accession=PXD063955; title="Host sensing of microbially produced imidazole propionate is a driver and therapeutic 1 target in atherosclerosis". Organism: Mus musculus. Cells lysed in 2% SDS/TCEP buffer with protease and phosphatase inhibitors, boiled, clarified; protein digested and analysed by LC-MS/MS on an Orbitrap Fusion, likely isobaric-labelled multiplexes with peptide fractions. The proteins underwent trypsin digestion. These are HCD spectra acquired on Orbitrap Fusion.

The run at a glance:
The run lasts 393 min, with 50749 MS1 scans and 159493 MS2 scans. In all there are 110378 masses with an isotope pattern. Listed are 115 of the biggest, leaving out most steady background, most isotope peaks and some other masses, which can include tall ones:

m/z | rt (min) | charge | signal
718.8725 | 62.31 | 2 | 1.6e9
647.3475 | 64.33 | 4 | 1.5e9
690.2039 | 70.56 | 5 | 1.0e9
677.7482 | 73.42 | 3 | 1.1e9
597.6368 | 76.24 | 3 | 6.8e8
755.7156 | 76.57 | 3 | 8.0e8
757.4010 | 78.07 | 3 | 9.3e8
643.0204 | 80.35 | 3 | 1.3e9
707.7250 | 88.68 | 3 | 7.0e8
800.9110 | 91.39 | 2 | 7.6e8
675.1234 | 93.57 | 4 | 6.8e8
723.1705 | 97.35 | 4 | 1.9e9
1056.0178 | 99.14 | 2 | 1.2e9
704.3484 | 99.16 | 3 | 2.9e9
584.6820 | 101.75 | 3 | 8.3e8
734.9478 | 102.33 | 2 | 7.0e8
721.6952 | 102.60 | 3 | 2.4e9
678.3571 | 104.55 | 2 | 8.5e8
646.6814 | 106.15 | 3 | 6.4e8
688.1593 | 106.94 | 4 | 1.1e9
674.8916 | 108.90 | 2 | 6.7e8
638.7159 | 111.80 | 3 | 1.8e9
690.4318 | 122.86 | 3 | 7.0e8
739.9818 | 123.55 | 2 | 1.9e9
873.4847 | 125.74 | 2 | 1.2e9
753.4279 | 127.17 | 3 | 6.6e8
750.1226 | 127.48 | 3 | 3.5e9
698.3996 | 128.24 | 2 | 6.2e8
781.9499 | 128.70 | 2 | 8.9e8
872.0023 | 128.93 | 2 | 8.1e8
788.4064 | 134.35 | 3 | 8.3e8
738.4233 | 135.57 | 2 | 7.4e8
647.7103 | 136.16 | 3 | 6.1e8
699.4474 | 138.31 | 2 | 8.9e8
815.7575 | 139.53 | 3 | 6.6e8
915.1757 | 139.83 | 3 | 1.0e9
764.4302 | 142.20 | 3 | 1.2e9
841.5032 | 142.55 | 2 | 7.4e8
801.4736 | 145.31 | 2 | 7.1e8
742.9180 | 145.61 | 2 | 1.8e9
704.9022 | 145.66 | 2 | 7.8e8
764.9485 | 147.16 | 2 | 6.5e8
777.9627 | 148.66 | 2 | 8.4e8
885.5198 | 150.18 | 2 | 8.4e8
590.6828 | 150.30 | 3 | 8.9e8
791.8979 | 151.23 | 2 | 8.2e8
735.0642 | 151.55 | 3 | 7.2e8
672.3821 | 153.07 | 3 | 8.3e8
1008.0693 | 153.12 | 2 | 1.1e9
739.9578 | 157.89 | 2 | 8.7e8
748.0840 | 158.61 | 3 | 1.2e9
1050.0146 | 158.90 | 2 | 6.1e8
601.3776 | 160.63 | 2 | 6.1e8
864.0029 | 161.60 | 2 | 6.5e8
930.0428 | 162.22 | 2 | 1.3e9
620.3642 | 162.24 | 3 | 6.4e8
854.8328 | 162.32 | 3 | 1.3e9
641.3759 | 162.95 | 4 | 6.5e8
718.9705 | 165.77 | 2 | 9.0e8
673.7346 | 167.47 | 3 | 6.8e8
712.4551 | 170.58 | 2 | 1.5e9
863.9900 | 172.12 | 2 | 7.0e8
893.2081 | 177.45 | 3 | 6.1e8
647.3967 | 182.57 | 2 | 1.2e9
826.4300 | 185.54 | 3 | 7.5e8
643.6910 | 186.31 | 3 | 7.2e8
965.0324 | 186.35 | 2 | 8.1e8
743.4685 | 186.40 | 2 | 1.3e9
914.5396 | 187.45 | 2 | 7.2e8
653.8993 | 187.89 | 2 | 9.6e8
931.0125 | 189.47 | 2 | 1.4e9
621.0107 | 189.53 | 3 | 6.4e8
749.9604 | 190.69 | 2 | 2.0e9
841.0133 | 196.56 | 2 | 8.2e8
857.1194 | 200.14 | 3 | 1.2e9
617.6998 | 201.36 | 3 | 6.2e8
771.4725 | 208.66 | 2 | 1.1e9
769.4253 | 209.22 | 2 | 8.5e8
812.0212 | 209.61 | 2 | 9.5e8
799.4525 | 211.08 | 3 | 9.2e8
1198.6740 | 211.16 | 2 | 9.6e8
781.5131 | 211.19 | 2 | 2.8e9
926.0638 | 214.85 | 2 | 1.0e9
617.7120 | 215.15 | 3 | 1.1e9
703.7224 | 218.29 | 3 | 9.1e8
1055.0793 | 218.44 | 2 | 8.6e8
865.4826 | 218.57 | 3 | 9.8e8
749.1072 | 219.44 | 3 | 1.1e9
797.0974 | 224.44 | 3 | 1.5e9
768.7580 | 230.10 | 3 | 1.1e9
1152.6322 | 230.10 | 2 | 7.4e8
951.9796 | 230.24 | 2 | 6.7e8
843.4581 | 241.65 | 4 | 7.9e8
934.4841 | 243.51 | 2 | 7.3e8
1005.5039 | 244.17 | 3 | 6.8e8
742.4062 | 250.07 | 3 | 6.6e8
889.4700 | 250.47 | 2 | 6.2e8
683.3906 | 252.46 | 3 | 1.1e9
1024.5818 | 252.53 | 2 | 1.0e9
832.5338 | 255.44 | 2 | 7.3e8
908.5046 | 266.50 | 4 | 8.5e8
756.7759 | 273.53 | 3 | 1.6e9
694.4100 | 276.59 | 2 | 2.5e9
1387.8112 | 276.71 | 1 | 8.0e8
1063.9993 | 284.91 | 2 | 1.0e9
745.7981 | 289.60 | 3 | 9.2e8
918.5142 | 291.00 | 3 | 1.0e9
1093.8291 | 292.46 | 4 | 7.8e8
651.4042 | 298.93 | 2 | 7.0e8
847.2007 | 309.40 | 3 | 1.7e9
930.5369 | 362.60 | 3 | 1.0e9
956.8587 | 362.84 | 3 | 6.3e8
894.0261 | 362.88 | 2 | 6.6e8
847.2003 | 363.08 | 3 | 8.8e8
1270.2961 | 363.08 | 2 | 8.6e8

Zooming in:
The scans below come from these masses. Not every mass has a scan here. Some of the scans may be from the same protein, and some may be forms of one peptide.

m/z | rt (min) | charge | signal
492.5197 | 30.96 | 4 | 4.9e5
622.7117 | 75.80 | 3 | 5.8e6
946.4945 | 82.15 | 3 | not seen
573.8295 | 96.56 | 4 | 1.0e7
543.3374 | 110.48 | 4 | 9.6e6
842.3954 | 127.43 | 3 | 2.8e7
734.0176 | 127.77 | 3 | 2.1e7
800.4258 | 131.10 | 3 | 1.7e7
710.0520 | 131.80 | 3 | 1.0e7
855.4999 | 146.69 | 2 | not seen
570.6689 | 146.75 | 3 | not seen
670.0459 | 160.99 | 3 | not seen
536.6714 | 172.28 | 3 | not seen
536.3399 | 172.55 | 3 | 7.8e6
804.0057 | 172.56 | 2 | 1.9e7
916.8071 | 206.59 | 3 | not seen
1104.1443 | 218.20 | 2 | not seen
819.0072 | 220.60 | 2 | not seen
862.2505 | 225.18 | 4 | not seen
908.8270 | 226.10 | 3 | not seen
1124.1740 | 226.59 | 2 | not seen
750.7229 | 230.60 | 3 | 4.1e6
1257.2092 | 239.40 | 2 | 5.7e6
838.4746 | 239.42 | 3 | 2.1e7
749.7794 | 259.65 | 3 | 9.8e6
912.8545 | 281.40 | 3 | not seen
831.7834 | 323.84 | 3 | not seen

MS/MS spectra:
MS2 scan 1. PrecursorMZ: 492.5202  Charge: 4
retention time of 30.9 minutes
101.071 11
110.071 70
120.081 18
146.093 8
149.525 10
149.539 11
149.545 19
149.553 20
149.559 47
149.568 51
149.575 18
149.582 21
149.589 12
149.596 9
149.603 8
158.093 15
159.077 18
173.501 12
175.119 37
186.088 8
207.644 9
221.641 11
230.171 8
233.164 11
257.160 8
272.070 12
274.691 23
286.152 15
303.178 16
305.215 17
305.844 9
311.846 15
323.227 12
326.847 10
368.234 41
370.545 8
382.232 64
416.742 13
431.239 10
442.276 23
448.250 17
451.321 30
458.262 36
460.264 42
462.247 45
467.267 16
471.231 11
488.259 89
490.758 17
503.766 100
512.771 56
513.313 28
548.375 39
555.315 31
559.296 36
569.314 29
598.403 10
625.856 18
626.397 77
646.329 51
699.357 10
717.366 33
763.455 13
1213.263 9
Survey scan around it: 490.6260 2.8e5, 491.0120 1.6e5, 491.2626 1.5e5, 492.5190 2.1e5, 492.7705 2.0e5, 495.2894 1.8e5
Assigned peaks: [(101.071, "Imm-Q"), (110.071, "Imm-H"), (158.093, "y_1-17"), (159.077, "internal AS"), (175.119, "y_1"), (186.088, "internal GQ"), (221.641, "b_1^2"), (257.160, "b_2^2"), (286.152, "y_2-17"), (303.178, "y_2"), (305.215, "tag ion"), (382.232, "b_4^2"), (431.239, "y_3"), (442.276, "b_1"), (462.247, "b_5^2"), (471.231, "y_4-17"), (488.259, "y_4"), (503.766, "b_6-18^2"), (512.771, "b_6^2"), (513.313, "b_2"), (559.296, "y_5"), (569.314, "b_7^2"), (598.403, "a_3"), (625.856, "b_8^2"), (626.397, "b_3"), (646.329, "y_6"), (699.357, "y_7-18"), (717.366, "y_7"), (763.455, "b_4")]
Leading candidate: [TMTpro]-HALHC[Carbamidomethyl]TILASAGQQR, probability 99%
From: COP9 signalosome complex subunit 4 (Cops4, O88544)

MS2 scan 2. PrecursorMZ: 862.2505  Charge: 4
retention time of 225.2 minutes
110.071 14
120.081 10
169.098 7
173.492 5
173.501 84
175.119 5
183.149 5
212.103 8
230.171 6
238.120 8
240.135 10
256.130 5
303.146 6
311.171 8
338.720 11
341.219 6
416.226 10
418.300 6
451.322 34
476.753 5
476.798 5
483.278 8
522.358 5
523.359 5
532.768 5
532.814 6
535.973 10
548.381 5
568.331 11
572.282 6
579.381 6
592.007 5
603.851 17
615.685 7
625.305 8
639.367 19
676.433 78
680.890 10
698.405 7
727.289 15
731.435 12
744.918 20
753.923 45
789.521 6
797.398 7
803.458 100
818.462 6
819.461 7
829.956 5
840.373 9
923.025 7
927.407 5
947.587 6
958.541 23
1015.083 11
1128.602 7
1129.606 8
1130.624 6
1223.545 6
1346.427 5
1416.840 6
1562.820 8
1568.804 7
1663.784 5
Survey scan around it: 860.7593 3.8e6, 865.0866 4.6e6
Assigned peaks: [(110.071, "Imm-H"), (169.098, "internal PA"), (238.120, "internal PSA-18"), (240.135, "internal PAA"), (256.130, "internal PSA"), (311.171, "internal PAAA"), (338.720, "y_3^2"), (451.322, "y_1"), (483.278, "b_6^2"), (532.814, "b_7^2"), (568.331, "b_8^2"), (579.381, "y_2"), (603.851, "b_9^2"), (639.367, "b_10^2"), (676.433, "y_3"), (680.890, "b_11-18^2"), (731.435, "b_4"), (744.918, "b_12-18^2"), (753.923, "b_12^2"), (789.521, "y_4"), (803.458, "b_13^2"), (923.025, "b_16^2"), (947.587, "y_6"), (958.541, "b_17^2"), (1015.083, "b_18^2"), (1416.840, "y_11")]
Leading candidate: [TMTpro]-VQAQPHVAAATQVPAAALPSALTSALPQK[TMTpro] isolated at M+1, probability 99%
From: Myocardin-related transcription factor B (Mrtfb, P59759)

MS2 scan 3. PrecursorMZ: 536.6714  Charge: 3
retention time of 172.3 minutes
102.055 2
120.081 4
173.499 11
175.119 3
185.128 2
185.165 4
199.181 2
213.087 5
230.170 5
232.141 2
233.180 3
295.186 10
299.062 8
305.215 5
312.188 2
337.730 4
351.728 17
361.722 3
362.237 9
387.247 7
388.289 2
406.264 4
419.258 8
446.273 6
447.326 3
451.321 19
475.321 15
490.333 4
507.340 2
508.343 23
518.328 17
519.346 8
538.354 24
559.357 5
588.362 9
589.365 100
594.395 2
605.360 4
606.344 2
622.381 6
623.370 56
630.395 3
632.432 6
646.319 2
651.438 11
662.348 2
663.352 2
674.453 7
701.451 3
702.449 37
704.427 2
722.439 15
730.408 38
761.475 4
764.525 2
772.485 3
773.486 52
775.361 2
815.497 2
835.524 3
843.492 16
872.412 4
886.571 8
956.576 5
Assigned peaks: [(305.215, "tag ion"), (419.258, "b_1"), (451.321, "y_1"), (490.333, "a_2"), (518.328, "b_2"), (538.354, "y_2"), (651.438, "y_3"), (730.408, "b_4"), (764.525, "y_4"), (815.497, "a_5"), (843.492, "b_5"), (956.576, "b_6")]
Leading candidate: [TMTpro]-NVPDIIISK[TMTpro] isolated at M+1, probability 99%
From: Prolactin-2C2 (Prl2c2, P04095) (or a close relative)

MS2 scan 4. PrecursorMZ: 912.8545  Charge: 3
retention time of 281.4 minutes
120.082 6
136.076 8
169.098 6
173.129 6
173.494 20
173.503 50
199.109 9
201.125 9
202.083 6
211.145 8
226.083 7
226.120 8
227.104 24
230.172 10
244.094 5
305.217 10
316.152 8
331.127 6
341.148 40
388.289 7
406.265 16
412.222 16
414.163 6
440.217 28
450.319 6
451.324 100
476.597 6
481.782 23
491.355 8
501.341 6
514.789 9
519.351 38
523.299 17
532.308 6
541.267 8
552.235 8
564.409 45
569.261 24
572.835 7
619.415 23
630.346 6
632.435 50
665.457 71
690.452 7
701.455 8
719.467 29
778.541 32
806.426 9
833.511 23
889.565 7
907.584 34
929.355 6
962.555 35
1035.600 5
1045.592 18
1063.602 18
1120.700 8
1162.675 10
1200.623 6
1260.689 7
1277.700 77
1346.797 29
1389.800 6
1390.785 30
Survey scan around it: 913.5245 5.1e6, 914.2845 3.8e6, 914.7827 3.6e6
Assigned peaks: [(173.129, "internal LS-28"), (199.109, "internal PE-28"), (201.125, "internal LS"), (202.083, "internal SN"), (211.145, "internal IP"), (227.104, "internal PE"), (244.094, "internal NQ[Deamidated]"), (305.217, "tag ion"), (316.152, "internal TVD"), (331.127, "internal SNQ[Deamidated]"), (341.148, "internal PEN"), (406.265, "b_1"), (440.217, "internal PENV"), (451.324, "y_1"), (491.355, "a_2"), (501.341, "b_2-18"), (519.351, "b_2"), (564.409, "y_2"), (569.261, "internal PENVE"), (632.435, "b_3"), (665.457, "y_3"), (701.455, "b_4-18"), (719.467, "b_4"), (778.541, "y_4"), (833.511, "b_5"), (907.584, "y_5"), (962.555, "b_6"), (1045.592, "b_7-18"), (1063.602, "b_7"), (1120.700, "y_7"), (1162.675, "b_8"), (1277.700, "b_9"), (1346.797, "y_9"), (1390.785, "b_10")]
Leading candidate: [TMTpro]-TILSNQ[Deamidated]TVDIPENVEITLK[TMTpro], probability 98%
From: Large ribosomal subunit protein uL6 (Rpl9, P51410)

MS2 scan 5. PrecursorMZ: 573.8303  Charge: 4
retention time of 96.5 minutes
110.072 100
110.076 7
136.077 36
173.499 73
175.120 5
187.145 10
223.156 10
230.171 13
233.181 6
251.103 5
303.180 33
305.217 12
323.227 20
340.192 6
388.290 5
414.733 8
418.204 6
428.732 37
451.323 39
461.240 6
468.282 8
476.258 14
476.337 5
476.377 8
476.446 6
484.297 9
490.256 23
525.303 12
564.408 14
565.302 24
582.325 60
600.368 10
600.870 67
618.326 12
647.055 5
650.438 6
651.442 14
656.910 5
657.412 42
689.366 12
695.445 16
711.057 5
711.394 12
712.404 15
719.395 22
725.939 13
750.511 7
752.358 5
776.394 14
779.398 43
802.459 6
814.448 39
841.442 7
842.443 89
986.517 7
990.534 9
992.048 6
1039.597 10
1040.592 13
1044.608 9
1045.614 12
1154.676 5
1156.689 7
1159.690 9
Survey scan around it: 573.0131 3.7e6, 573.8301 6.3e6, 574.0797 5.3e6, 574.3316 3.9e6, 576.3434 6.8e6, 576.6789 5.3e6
Assigned peaks: no ion series assigned
Leading candidate: unidentified

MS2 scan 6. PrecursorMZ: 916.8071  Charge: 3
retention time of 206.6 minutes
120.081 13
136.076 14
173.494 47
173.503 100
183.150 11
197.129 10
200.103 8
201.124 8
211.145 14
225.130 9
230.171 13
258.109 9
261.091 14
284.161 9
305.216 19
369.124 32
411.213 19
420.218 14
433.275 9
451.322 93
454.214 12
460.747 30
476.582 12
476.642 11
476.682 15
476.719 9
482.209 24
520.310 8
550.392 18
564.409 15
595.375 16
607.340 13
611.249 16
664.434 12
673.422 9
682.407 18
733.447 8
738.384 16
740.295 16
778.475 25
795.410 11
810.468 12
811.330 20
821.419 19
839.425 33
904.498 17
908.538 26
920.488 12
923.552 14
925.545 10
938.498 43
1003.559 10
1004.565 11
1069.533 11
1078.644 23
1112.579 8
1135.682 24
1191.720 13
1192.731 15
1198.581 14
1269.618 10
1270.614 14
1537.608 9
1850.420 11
Assigned peaks: [(120.081, "Imm-F"), (305.216, "tag ion"), (433.275, "b_1"), (451.322, "y_1"), (520.310, "b_2"), (550.392, "y_2"), (607.340, "b_3"), (664.434, "y_3"), (738.384, "b_4"), (778.475, "y_4"), (821.419, "b_5-18"), (839.425, "b_5"), (920.488, "b_6-18"), (925.545, "y_5"), (938.498, "b_6"), (1069.533, "b_7"), (1135.682, "y_7"), (1198.581, "b_8"), (1269.618, "b_9"), (1270.614, "b_9 13C")]
Leading candidate: [TMTpro]-QSSMTVMEAQESPLFNNVK[TMTpro], probability 99%
From: Vacuolar protein-sorting-associated protein 25 (Vps25, Q9CQ80)

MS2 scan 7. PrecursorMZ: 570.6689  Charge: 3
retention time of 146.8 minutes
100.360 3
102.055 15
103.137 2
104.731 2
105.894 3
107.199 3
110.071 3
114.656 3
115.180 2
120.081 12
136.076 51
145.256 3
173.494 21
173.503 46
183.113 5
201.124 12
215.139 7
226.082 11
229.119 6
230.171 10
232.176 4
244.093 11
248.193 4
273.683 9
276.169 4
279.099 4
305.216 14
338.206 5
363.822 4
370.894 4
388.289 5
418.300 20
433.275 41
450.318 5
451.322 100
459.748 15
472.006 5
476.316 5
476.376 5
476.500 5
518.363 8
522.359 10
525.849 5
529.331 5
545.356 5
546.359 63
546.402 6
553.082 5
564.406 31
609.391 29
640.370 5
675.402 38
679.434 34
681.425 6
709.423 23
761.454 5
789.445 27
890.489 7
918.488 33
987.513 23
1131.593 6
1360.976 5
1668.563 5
Assigned peaks: [(102.055, "Imm-E"), (201.124, "internal LD-28"), (226.082, "internal EN-18"), (229.119, "internal LD"), (244.093, "internal EN"), (305.216, "tag ion"), (433.275, "b_1"), (451.322, "y_1"), (518.363, "a_2"), (529.331, "b_2-17"), (546.359, "b_2"), (564.406, "y_2"), (675.402, "b_3"), (679.434, "y_3"), (761.454, "a_4"), (789.445, "b_4"), (890.489, "a_5"), (918.488, "b_5")]
Leading candidate: [TMTpro]-QLENELDLK[TMTpro], probability 99%
From: Golgi SNAP receptor complex member 1 (Gosr1, O88630)

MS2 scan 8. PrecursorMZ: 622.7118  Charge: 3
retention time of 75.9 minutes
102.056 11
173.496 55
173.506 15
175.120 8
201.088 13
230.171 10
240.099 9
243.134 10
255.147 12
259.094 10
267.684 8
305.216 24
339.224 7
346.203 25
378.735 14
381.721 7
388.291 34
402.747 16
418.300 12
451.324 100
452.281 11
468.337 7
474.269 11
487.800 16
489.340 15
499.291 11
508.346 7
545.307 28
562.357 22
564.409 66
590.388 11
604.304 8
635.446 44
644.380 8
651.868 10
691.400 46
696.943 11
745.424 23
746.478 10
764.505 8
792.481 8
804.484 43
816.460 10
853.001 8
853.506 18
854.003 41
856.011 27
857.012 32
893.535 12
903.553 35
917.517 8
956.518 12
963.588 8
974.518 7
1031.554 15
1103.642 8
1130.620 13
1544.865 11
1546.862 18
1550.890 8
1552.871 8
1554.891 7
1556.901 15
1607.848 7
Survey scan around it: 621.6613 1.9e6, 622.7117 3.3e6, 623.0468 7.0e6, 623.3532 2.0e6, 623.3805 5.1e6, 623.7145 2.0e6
Assigned peaks: [(102.056, "Imm-E"), (201.088, "internal AE"), (243.134, "internal EL"), (259.094, "internal EE"), (305.216, "tag ion"), (346.203, "b_3^2"), (402.747, "b_4^2"), (451.324, "y_1"), (452.281, "b_5^2"), (487.800, "b_6^2"), (562.357, "b_2"), (564.409, "y_2"), (635.446, "y_3"), (644.380, "y_9-17^2"), (651.868, "b_9^2"), (691.400, "b_3"), (746.478, "y_4-17"), (804.484, "b_4"), (903.553, "b_5"), (963.588, "y_6"), (1103.642, "b_7")]
Leading candidate: K[TMTpro]EELVAEQALK[TMTpro], probability 85% / K[TMTpro]EELVAEQAIK[TMTpro], probability 5%
From: eIF5-mimic protein 2 (Bzw1, Q9CQC6) (or a close relative)

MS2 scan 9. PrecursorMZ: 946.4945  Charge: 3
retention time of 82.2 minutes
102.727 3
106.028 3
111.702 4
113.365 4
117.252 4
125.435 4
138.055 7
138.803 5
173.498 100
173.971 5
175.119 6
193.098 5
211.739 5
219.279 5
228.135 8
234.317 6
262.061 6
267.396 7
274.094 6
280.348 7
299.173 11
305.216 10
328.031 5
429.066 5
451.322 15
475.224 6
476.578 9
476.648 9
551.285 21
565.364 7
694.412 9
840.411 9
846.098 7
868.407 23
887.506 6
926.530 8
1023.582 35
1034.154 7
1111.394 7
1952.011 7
Assigned peaks: no ion series assigned
Leading candidate: no reliable match

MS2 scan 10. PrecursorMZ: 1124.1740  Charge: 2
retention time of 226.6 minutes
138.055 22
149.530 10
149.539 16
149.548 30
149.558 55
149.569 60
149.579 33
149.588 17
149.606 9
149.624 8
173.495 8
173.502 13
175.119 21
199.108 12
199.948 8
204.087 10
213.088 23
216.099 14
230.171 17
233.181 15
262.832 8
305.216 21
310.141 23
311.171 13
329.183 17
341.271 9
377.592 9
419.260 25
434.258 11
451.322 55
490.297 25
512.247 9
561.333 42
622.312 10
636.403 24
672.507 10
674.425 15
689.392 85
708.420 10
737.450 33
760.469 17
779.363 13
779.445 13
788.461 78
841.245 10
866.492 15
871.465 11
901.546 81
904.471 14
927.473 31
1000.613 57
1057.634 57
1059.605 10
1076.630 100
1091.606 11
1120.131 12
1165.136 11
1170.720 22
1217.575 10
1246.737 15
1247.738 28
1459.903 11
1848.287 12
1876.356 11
Assigned peaks: no ion series assigned
Leading candidate: none found

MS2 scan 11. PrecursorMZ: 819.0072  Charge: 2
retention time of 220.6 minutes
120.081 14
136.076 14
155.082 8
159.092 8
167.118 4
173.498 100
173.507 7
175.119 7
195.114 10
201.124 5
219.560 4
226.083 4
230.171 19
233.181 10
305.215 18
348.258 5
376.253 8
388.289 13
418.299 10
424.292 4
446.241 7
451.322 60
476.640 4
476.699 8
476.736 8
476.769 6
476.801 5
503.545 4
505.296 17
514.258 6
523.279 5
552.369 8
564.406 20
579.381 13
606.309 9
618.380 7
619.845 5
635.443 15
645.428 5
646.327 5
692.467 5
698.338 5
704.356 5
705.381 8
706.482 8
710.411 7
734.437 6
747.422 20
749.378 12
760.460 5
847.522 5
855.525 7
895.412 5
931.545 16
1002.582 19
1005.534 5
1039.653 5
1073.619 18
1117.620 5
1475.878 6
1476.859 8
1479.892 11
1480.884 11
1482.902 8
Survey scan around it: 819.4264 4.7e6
Assigned peaks: [(305.215, "tag ion"), (348.258, "a_1"), (376.253, "b_1"), (451.322, "y_1"), (505.296, "b_2"), (564.406, "y_2"), (618.380, "b_3"), (635.443, "y_3"), (706.482, "y_4"), (747.422, "b_4"), (931.545, "b_6"), (1002.582, "b_7"), (1073.619, "b_8")]
Leading candidate: [TMTpro]-AEIEALAALK[TMTpro], probability 99%
From: Kinesin-like protein KIF1C (Kif1c, O35071)

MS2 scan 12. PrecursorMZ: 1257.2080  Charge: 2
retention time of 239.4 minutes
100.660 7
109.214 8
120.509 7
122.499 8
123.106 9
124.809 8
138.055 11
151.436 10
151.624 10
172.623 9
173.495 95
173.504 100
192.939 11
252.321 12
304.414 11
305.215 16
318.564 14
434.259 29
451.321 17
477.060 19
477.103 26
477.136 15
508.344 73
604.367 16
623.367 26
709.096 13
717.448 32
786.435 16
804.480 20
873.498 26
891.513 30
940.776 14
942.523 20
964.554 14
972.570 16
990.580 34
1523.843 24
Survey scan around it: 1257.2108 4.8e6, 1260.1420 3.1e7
Assigned peaks: [(305.215, "tag ion"), (434.259, "b_1"), (451.321, "y_1"), (508.344, "y_2"), (604.367, "b_3"), (623.367, "y_3"), (717.448, "b_4"), (786.435, "y_4"), (804.480, "b_5"), (873.498, "b_6-18"), (891.513, "b_6"), (942.523, "y_6"), (972.570, "b_7-18"), (990.580, "b_7"), (1523.843, "y_13")]
Leading candidate: [TMTpro]-ELGLSSVPASGGLVGVYN[Deamidated]GK[TMTpro], probability 99%
From: Prenylcysteine oxidase 1 (Pcyox1, Q9CQF9)

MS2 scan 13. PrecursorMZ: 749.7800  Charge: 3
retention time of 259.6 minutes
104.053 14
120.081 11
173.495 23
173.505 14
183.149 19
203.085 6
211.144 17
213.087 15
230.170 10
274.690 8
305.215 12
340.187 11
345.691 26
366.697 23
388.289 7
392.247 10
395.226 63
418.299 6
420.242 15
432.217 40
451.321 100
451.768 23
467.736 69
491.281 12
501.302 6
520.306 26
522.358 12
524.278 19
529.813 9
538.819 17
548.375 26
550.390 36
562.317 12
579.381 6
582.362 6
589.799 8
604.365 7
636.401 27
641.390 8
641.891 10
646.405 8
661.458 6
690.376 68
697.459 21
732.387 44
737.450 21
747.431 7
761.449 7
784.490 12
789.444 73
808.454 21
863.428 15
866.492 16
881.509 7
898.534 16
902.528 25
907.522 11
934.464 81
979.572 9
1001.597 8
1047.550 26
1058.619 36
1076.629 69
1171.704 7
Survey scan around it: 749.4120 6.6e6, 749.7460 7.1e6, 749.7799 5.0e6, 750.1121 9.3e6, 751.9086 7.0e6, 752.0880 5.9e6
Assigned peaks: [(305.215, "tag ion"), (340.187, "internal PLE"), (451.321, "y_1"), (529.813, "y_7-18^2"), (538.819, "y_7^2"), (579.381, "y_2"), (636.401, "y_3"), (690.376, "b_4"), (737.450, "y_4"), (761.449, "a_5"), (789.444, "b_5"), (866.492, "y_5"), (902.528, "b_6"), (979.572, "y_6"), (1001.597, "b_7"), (1058.619, "b_8"), (1076.629, "y_7"), (1171.704, "b_9")]
Leading candidate: [TMTpro]-NAAEVLVGIPLETGQK[TMTpro], probability 99%
From: COP9 signalosome complex subunit 4 (Cops4, O88544) (or a close relative)

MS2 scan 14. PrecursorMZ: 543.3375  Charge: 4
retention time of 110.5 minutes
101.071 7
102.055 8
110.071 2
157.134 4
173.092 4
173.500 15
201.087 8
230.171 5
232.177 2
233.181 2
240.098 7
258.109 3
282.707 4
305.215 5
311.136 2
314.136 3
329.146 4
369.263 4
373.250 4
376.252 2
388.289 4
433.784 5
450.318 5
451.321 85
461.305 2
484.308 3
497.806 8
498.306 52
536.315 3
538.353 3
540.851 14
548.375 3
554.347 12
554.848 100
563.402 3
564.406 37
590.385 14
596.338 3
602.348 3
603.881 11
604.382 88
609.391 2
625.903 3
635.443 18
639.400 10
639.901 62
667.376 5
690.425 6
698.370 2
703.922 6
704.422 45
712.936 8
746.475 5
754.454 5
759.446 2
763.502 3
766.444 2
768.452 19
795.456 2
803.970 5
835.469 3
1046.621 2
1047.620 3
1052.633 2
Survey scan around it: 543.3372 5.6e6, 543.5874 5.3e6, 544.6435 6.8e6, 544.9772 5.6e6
Assigned peaks: [(101.071, "Imm-Q"), (102.055, "Imm-E"), (173.092, "internal AE-28"), (201.087, "internal AE"), (240.098, "internal EQ-18"), (258.109, "internal EQ"), (282.707, "y_2^2"), (305.215, "tag ion"), (311.136, "internal AEQ-18"), (329.146, "internal AEQ"), (369.263, "b_1^2"), (433.784, "b_2^2"), (451.321, "y_1"), (498.306, "b_3^2"), (554.848, "b_4^2"), (564.406, "y_2"), (604.382, "b_5^2"), (635.443, "y_3"), (639.901, "b_6^2"), (704.422, "b_7^2"), (746.475, "y_4-17"), (759.446, "b_8-18^2"), (763.502, "y_4"), (768.452, "b_8^2"), (795.456, "b_9-17^2"), (803.970, "b_9^2")]
Leading candidate: [TMTpro]-K[TMTpro]EELVAEQAIK[TMTpro], probability 65% / [TMTpro]-K[TMTpro]EELVAEQALK[TMTpro], probability 35%
From: eIF5-mimic protein 2 (Bzw1, Q9CQC6) (or a close relative)

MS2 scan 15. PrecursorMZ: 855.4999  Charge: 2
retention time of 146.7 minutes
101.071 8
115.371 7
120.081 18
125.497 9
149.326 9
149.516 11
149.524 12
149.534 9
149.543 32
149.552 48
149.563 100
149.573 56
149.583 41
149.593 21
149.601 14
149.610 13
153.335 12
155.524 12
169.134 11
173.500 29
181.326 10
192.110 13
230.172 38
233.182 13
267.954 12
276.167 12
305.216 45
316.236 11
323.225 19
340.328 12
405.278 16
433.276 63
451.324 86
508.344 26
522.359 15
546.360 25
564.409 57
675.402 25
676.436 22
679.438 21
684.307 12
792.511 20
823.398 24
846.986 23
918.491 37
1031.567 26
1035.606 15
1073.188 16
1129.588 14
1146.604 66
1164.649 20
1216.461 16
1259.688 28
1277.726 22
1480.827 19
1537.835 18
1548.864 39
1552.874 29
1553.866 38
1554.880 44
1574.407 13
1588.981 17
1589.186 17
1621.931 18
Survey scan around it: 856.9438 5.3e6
The same neutral mass as scan 7, in a different charge state and at about the same time. Shared peaks include scan 7's b_1, b_2, b_3, b_5, y_1, y_2 and y_3.
Assigned peaks: [(101.071, "Imm-Q"), (305.216, "tag ion"), (405.278, "a_1"), (433.276, "b_1"), (451.324, "y_1"), (546.360, "b_2"), (564.409, "y_2"), (675.402, "b_3"), (679.438, "y_3"), (846.986, "precursor-17^2"), (918.491, "b_5"), (1031.567, "b_6"), (1035.606, "y_6"), (1146.604, "b_7"), (1164.649, "y_7"), (1259.688, "b_8"), (1277.726, "y_8")]
Leading candidate: [TMTpro]-QLENELDLK[TMTpro], probability 99%
From: Golgi SNAP receptor complex member 1 (Gosr1, O88630)

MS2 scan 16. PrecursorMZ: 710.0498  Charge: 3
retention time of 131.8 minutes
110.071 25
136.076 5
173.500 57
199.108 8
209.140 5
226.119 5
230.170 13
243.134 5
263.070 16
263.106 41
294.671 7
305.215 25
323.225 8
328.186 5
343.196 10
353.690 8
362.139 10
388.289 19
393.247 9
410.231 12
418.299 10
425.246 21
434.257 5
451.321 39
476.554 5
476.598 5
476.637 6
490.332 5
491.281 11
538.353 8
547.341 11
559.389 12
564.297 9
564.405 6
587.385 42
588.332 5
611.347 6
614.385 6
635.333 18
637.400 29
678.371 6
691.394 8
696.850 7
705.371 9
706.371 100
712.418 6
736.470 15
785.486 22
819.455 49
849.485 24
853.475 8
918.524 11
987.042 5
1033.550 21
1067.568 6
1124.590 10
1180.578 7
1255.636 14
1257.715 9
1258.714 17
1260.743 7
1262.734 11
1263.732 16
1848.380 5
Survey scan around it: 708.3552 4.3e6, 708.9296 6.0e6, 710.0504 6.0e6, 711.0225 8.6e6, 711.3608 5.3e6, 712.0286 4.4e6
Assigned peaks: [(110.071, "Imm-H"), (305.215, "tag ion"), (434.257, "b_1"), (451.321, "y_1"), (491.281, "b_2"), (588.332, "b_3"), (637.400, "y_2"), (696.850, "b_11^2"), (736.470, "y_3"), (853.475, "b_6"), (1067.568, "b_8"), (1124.590, "b_9"), (1255.636, "b_10")]
Leading candidate: [TMTpro]-EGPPPAVDGMHVWK[TMTpro], probability 90%
From: Prenylcysteine oxidase 1 (Pcyox1, Q9CQF9)

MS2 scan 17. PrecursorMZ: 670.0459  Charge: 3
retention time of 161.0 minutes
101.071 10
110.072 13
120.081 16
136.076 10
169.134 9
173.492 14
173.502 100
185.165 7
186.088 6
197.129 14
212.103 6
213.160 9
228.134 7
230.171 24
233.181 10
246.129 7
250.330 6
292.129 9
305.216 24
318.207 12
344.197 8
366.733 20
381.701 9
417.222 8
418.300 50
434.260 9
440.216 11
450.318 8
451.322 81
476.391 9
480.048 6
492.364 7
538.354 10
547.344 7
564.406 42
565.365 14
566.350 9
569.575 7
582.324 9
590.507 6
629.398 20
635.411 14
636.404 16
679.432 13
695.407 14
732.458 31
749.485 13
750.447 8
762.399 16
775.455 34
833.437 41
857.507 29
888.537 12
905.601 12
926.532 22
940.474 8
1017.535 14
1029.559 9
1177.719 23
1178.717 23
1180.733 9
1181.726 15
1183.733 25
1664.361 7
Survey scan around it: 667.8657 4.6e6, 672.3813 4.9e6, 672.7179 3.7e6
Assigned peaks: [(120.081, "Imm-F"), (305.216, "tag ion"), (318.207, "y_3^2"), (344.197, "internal PVF"), (366.733, "y_4^2"), (451.322, "y_1"), (538.354, "y_2"), (635.411, "y_3"), (732.458, "y_4"), (762.399, "b_4"), (833.437, "b_5"), (1029.559, "b_7")]
Leading candidate: [TMTpro]-DVNEAPVFVPPSK[TMTpro] isolated at M+1, probability 90%
From: Cadherin-3 (Cdh3, P10287)
Probable second peptide in the scan: [TMTpro]-LPNLDC[Carbamidomethyl]IQNANK[TMTpro] (3+), giving y_2 565.365, b_3 629.398, y_3 636.404, y_4 750.447, b_5 857.507, b_6 1017.535

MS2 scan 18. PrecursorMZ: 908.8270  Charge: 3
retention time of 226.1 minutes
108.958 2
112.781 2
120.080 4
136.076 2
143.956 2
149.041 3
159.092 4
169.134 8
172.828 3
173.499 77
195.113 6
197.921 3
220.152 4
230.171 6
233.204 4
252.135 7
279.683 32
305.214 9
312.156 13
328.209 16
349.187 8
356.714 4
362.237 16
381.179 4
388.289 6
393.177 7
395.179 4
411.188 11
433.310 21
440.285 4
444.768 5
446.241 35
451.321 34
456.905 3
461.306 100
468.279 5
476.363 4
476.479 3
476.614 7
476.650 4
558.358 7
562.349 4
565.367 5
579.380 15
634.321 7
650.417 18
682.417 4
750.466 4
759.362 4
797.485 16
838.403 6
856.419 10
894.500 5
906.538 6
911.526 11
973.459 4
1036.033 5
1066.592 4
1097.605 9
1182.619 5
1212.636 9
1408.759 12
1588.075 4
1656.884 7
Assigned peaks: [(120.080, "Imm-F"), (159.092, "Imm-W"), (195.113, "internal PP"), (252.135, "internal PPG"), (305.214, "tag ion"), (312.156, "internal PVD"), (349.187, "internal PPPG"), (362.237, "b_1"), (411.188, "internal PPSE"), (433.310, "a_2"), (446.241, "internal PPPPG"), (451.321, "y_1"), (461.306, "b_2"), (558.358, "b_3"), (562.349, "y_2-17"), (579.380, "y_2"), (650.417, "y_3"), (797.485, "y_4"), (894.500, "y_5-17"), (906.538, "b_7"), (911.526, "y_5"), (1097.605, "y_6"), (1212.636, "y_7"), (1408.759, "y_9")]
Leading candidate: [TMTpro]-GVPPPPGPPSEPVDWNFAQK[TMTpro], probability 99%
From: Kinesin-like protein KIF1C (Kif1c, O35071)

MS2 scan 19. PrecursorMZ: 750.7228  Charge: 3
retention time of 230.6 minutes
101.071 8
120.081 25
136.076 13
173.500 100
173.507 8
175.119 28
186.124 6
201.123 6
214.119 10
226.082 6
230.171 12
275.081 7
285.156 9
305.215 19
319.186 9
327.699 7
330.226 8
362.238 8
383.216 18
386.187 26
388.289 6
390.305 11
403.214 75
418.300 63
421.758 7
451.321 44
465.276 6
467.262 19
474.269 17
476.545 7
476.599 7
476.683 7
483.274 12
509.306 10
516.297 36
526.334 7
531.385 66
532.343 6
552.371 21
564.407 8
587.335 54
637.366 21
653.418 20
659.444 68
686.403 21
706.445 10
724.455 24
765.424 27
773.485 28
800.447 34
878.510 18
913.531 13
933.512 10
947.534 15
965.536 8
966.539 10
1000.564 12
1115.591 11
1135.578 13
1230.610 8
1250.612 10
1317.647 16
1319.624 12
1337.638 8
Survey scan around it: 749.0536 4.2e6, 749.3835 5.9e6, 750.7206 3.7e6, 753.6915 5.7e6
Assigned peaks: [(101.071, "Imm-Q"), (175.119, "y_1"), (186.124, "internal NV-28"), (201.123, "internal SL"), (214.119, "internal NV"), (275.081, "internal NC[Carbamidomethyl]"), (285.156, "internal NVA"), (305.215, "tag ion"), (386.187, "y_3-17"), (390.305, "a_1"), (403.214, "y_3"), (418.300, "b_1"), (516.297, "y_4"), (531.385, "b_2"), (587.335, "y_5"), (659.444, "b_3"), (686.403, "y_6"), (773.485, "b_4"), (800.447, "y_7"), (913.531, "y_8"), (933.512, "b_5"), (1000.564, "y_9"), (1115.591, "y_10"), (1135.578, "b_7"), (1230.610, "y_11"), (1250.612, "b_8"), (1317.647, "y_12"), (1319.624, "b_9-18"), (1337.638, "b_9")]
Leading candidate: [TMTpro]-LLQNC[Carbamidomethyl]SDDSLNVALPMR, probability 99%
From: Ubiquitin-protein ligase E3C (Ube3c, Q80U95)
Probable second peptide in the scan: [TMTpro]-GFQQISFVNSIATTK[TMTpro] (3+), giving y_1 451.321, b_2 509.306, y_2 552.371, b_3 637.366, y_3 653.418, y_4 724.455, b_4 765.424, b_5 878.510, b_6 965.536

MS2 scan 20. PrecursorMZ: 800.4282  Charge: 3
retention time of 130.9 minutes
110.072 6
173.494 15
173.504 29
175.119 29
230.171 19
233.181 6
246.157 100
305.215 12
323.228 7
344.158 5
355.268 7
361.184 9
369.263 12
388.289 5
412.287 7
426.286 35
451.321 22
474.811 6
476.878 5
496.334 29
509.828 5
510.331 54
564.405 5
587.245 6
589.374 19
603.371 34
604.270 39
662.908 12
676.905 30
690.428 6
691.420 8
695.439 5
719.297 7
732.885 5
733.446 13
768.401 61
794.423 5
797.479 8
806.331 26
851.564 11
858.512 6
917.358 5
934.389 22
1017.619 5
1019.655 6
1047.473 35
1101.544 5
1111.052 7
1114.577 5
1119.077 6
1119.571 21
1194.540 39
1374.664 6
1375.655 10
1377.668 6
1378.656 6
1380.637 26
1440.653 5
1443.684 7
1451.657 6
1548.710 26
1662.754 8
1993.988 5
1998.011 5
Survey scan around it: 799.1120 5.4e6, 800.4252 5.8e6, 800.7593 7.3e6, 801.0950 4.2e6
Assigned peaks: [(175.119, "y_1"), (246.157, "y_2"), (305.215, "tag ion"), (344.158, "y_3-17"), (361.184, "y_3"), (369.263, "b_1^2"), (426.286, "b_2^2"), (474.811, "b_3^2"), (510.331, "b_4^2"), (587.245, "y_5-17"), (603.371, "b_5^2"), (604.270, "y_5"), (676.905, "b_6^2"), (719.297, "y_6"), (733.446, "b_7^2"), (794.423, "precursor-18^3"), (797.479, "b_8^2"), (806.331, "y_7"), (851.564, "b_2"), (917.358, "y_8-17"), (934.389, "y_8"), (1019.655, "b_4"), (1047.473, "y_9"), (1194.540, "y_10"), (1451.657, "y_12"), (1548.710, "y_13"), (1662.754, "y_14")]
Leading candidate: [TMTpro]-K[TMTpro]NPAWFLQSDNEDAR, probability 99%
From: Prolactin-2C2 (Prl2c2, P04095) (or a close relative)

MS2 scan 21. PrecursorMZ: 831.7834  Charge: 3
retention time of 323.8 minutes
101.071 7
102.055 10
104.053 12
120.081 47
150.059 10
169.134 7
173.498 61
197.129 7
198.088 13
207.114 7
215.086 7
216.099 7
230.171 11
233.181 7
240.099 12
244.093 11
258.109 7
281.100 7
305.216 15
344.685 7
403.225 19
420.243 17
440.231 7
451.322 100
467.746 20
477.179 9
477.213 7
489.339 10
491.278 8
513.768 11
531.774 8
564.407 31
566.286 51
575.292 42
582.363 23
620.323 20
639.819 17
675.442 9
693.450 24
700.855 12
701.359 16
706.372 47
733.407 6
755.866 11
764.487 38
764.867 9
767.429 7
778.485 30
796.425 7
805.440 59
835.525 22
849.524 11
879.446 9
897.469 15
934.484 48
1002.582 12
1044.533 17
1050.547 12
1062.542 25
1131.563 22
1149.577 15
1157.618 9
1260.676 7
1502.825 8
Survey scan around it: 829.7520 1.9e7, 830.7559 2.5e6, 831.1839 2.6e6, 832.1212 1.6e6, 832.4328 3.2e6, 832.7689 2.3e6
Assigned peaks: [(102.055, "Imm-E"), (104.053, "Imm-M"), (120.081, "Imm-F"), (305.216, "tag ion"), (451.322, "y_1"), (582.363, "y_2"), (778.485, "y_4"), (796.425, "b_5"), (849.524, "y_5"), (897.469, "b_6"), (1044.533, "b_7"), (1050.547, "y_16-18^2"), (1157.618, "b_8")]
Leading candidate: [TMTpro]-AGFSETFLNEMIAPVMK[TMTpro], probability 99%
From: Prenylcysteine oxidase 1 (Pcyox1, Q9CQF9)

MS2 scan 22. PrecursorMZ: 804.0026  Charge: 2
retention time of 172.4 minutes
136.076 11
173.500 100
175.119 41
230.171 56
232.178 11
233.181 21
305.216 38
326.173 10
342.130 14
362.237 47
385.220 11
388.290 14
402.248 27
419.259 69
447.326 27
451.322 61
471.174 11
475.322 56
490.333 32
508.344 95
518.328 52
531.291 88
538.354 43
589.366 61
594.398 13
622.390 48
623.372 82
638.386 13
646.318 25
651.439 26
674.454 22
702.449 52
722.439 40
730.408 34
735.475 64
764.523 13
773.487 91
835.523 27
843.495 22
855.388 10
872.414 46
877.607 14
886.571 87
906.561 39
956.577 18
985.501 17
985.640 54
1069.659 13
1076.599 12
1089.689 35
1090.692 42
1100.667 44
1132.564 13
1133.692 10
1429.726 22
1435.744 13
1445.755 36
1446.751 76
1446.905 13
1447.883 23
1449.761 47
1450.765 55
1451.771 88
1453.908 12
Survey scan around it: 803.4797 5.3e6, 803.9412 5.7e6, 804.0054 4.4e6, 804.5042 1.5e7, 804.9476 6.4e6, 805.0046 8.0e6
Assigned peaks: [(305.216, "tag ion"), (419.259, "b_1"), (451.322, "y_1"), (490.333, "a_2"), (518.328, "b_2"), (538.354, "y_2"), (651.439, "y_3"), (730.408, "b_4"), (764.523, "y_4"), (843.495, "b_5"), (877.607, "y_5"), (956.577, "b_6"), (1069.659, "b_7"), (1089.689, "y_7"), (1090.692, "y_7 13C")]
Leading candidate: [TMTpro]-NVPDIIISK[TMTpro], probability 99%
From: Prolactin-2C2 (Prl2c2, P04095) (or a close relative)
Probable second peptide in the scan: [TMTpro]-GLFLPEDENLR (2+), giving y_1 175.119, y_3 402.248, b_2 475.322, y_4 531.291, b_3 622.390, y_5 646.318, b_4 735.475, y_7 872.414, y_8 985.501, b_7 1076.599, y_9 1132.564

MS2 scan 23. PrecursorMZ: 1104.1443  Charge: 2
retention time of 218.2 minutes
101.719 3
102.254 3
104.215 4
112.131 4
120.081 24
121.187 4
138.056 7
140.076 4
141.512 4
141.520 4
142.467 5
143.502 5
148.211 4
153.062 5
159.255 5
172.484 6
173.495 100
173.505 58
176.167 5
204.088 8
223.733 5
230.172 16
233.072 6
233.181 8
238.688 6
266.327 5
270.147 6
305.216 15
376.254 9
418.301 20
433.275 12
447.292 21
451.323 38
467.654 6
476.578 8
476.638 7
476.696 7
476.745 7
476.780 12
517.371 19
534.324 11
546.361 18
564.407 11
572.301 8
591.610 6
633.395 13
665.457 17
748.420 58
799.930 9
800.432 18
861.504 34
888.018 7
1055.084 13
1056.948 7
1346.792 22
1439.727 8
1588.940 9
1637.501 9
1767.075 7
Relative to scan 4, this peptide measures about 529.27 Da lighter. Recurring here: scan 4's y_1, y_2, y_3 and y_9. Moved by the same mass: scan 4's b_7 to 534.324 (b_2 here), b_8 to 633.395 (b_3 here), b_9 to 748.420 (b_4 here), b_10 to 861.504 (b_5 here).
Assigned peaks: [(305.216, "tag ion"), (433.275, "b_1"), (451.323, "y_1"), (534.324, "b_2"), (564.407, "y_2"), (633.395, "b_3"), (665.457, "y_3"), (748.420, "b_4"), (861.504, "b_5"), (888.018, "y_13^2"), (1346.792, "y_9")]
Leading candidate: [TMTpro]-QTVDIPENVEITLK[TMTpro], probability 99%
From: Large ribosomal subunit protein uL6 (Rpl9, P51410)

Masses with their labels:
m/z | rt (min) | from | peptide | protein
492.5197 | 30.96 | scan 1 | [TMTpro]-HALHC[Carbamidomethyl]TILASAGQQR | Cops4
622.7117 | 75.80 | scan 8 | K[TMTpro]EELVAEQALK[TMTpro] | Bzw1 (or a close relative)
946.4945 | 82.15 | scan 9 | unlabelled | -
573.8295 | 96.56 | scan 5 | unlabelled | -
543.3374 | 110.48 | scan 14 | [TMTpro]-K[TMTpro]EELVAEQAIK[TMTpro] (I or L uncertain) | Bzw1 (or a close relative)
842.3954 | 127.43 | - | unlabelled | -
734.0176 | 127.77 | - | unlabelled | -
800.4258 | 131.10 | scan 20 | [TMTpro]-K[TMTpro]NPAWFLQSDNEDAR | Prl2c2 (or a close relative)
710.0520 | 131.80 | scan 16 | [TMTpro]-EGPPPAVDGMHVWK[TMTpro] | Pcyox1
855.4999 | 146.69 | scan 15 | [TMTpro]-QLENELDLK[TMTpro] | Gosr1
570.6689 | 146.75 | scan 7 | [TMTpro]-QLENELDLK[TMTpro] | Gosr1
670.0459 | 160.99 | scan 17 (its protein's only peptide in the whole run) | [TMTpro]-DVNEAPVFVPPSK[TMTpro] isolated at M+1 | Cdh3 (rests on one peptide)
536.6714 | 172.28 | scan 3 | [TMTpro]-NVPDIIISK[TMTpro] isolated at M+1 | Prl2c2 (or a close relative)
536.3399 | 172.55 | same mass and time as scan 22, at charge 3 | [TMTpro]-NVPDIIISK[TMTpro] | Prl2c2 (or a close relative)
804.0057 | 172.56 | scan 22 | [TMTpro]-NVPDIIISK[TMTpro] | Prl2c2 (or a close relative)
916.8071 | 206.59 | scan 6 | [TMTpro]-QSSMTVMEAQESPLFNNVK[TMTpro] | Vps25
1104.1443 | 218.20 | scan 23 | [TMTpro]-QTVDIPENVEITLK[TMTpro] | Rpl9
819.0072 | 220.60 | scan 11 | [TMTpro]-AEIEALAALK[TMTpro] | Kif1c
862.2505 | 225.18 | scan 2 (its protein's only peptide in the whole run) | [TMTpro]-VQAQPHVAAATQVPAAALPSALTSALPQK[TMTpro] isolated at M+1 | Mrtfb (rests on one peptide)
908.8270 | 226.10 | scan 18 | [TMTpro]-GVPPPPGPPSEPVDWNFAQK[TMTpro] | Kif1c
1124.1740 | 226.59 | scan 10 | unlabelled | -
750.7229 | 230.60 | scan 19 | [TMTpro]-LLQNC[Carbamidomethyl]SDDSLNVALPMR | Ube3c
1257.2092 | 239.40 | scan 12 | [TMTpro]-ELGLSSVPASGGLVGVYN[Deamidated]GK[TMTpro] | Pcyox1
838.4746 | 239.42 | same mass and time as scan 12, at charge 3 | [TMTpro]-ELGLSSVPASGGLVGVYN[Deamidated]GK[TMTpro] | Pcyox1
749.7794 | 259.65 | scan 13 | [TMTpro]-NAAEVLVGIPLETGQK[TMTpro] | Cops4 (or a close relative)
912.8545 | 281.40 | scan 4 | [TMTpro]-TILSNQ[Deamidated]TVDIPENVEITLK[TMTpro] | Rpl9
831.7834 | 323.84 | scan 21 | [TMTpro]-AGFSETFLNEMIAPVMK[TMTpro] | Pcyox1

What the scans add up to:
- Scans 1 and 13: 2 peptides of COP9 signalosome complex subunit 4 (Cops4, O88544). These scans cover residues 122-137 and 228-242 of its 406 residues. 1 of the peptides could also come from a close relative.
- Scans 3, 20 and 22: 2 peptides of Prolactin-2C2 (Prl2c2, P04095). These scans cover residues 136-144 and 175-189 of its 224 residues. Each could also come from a close relative.
- Scans 4 and 23: 2 peptides of Large ribosomal subunit protein uL6 (Rpl9, P51410). These scans cover residues 3-21 of its 192 residues.
- Scans 8 and 14: 2 peptides of eIF5-mimic protein 2 (Bzw1, Q9CQC6). These scans cover residues 309-319 of its 419 residues. Each could also come from a close relative.
- Scans 11 and 18: 2 peptides of Kinesin-like protein KIF1C (Kif1c, O35071). These scans cover residues 610-629 and 769-778 of its 1100 residues.
- Scans 12, 16 and 21: 3 peptides of Prenylcysteine oxidase 1 (Pcyox1, Q9CQF9). These scans cover residues 105-124, 206-222 and 393-406 of its 505 residues.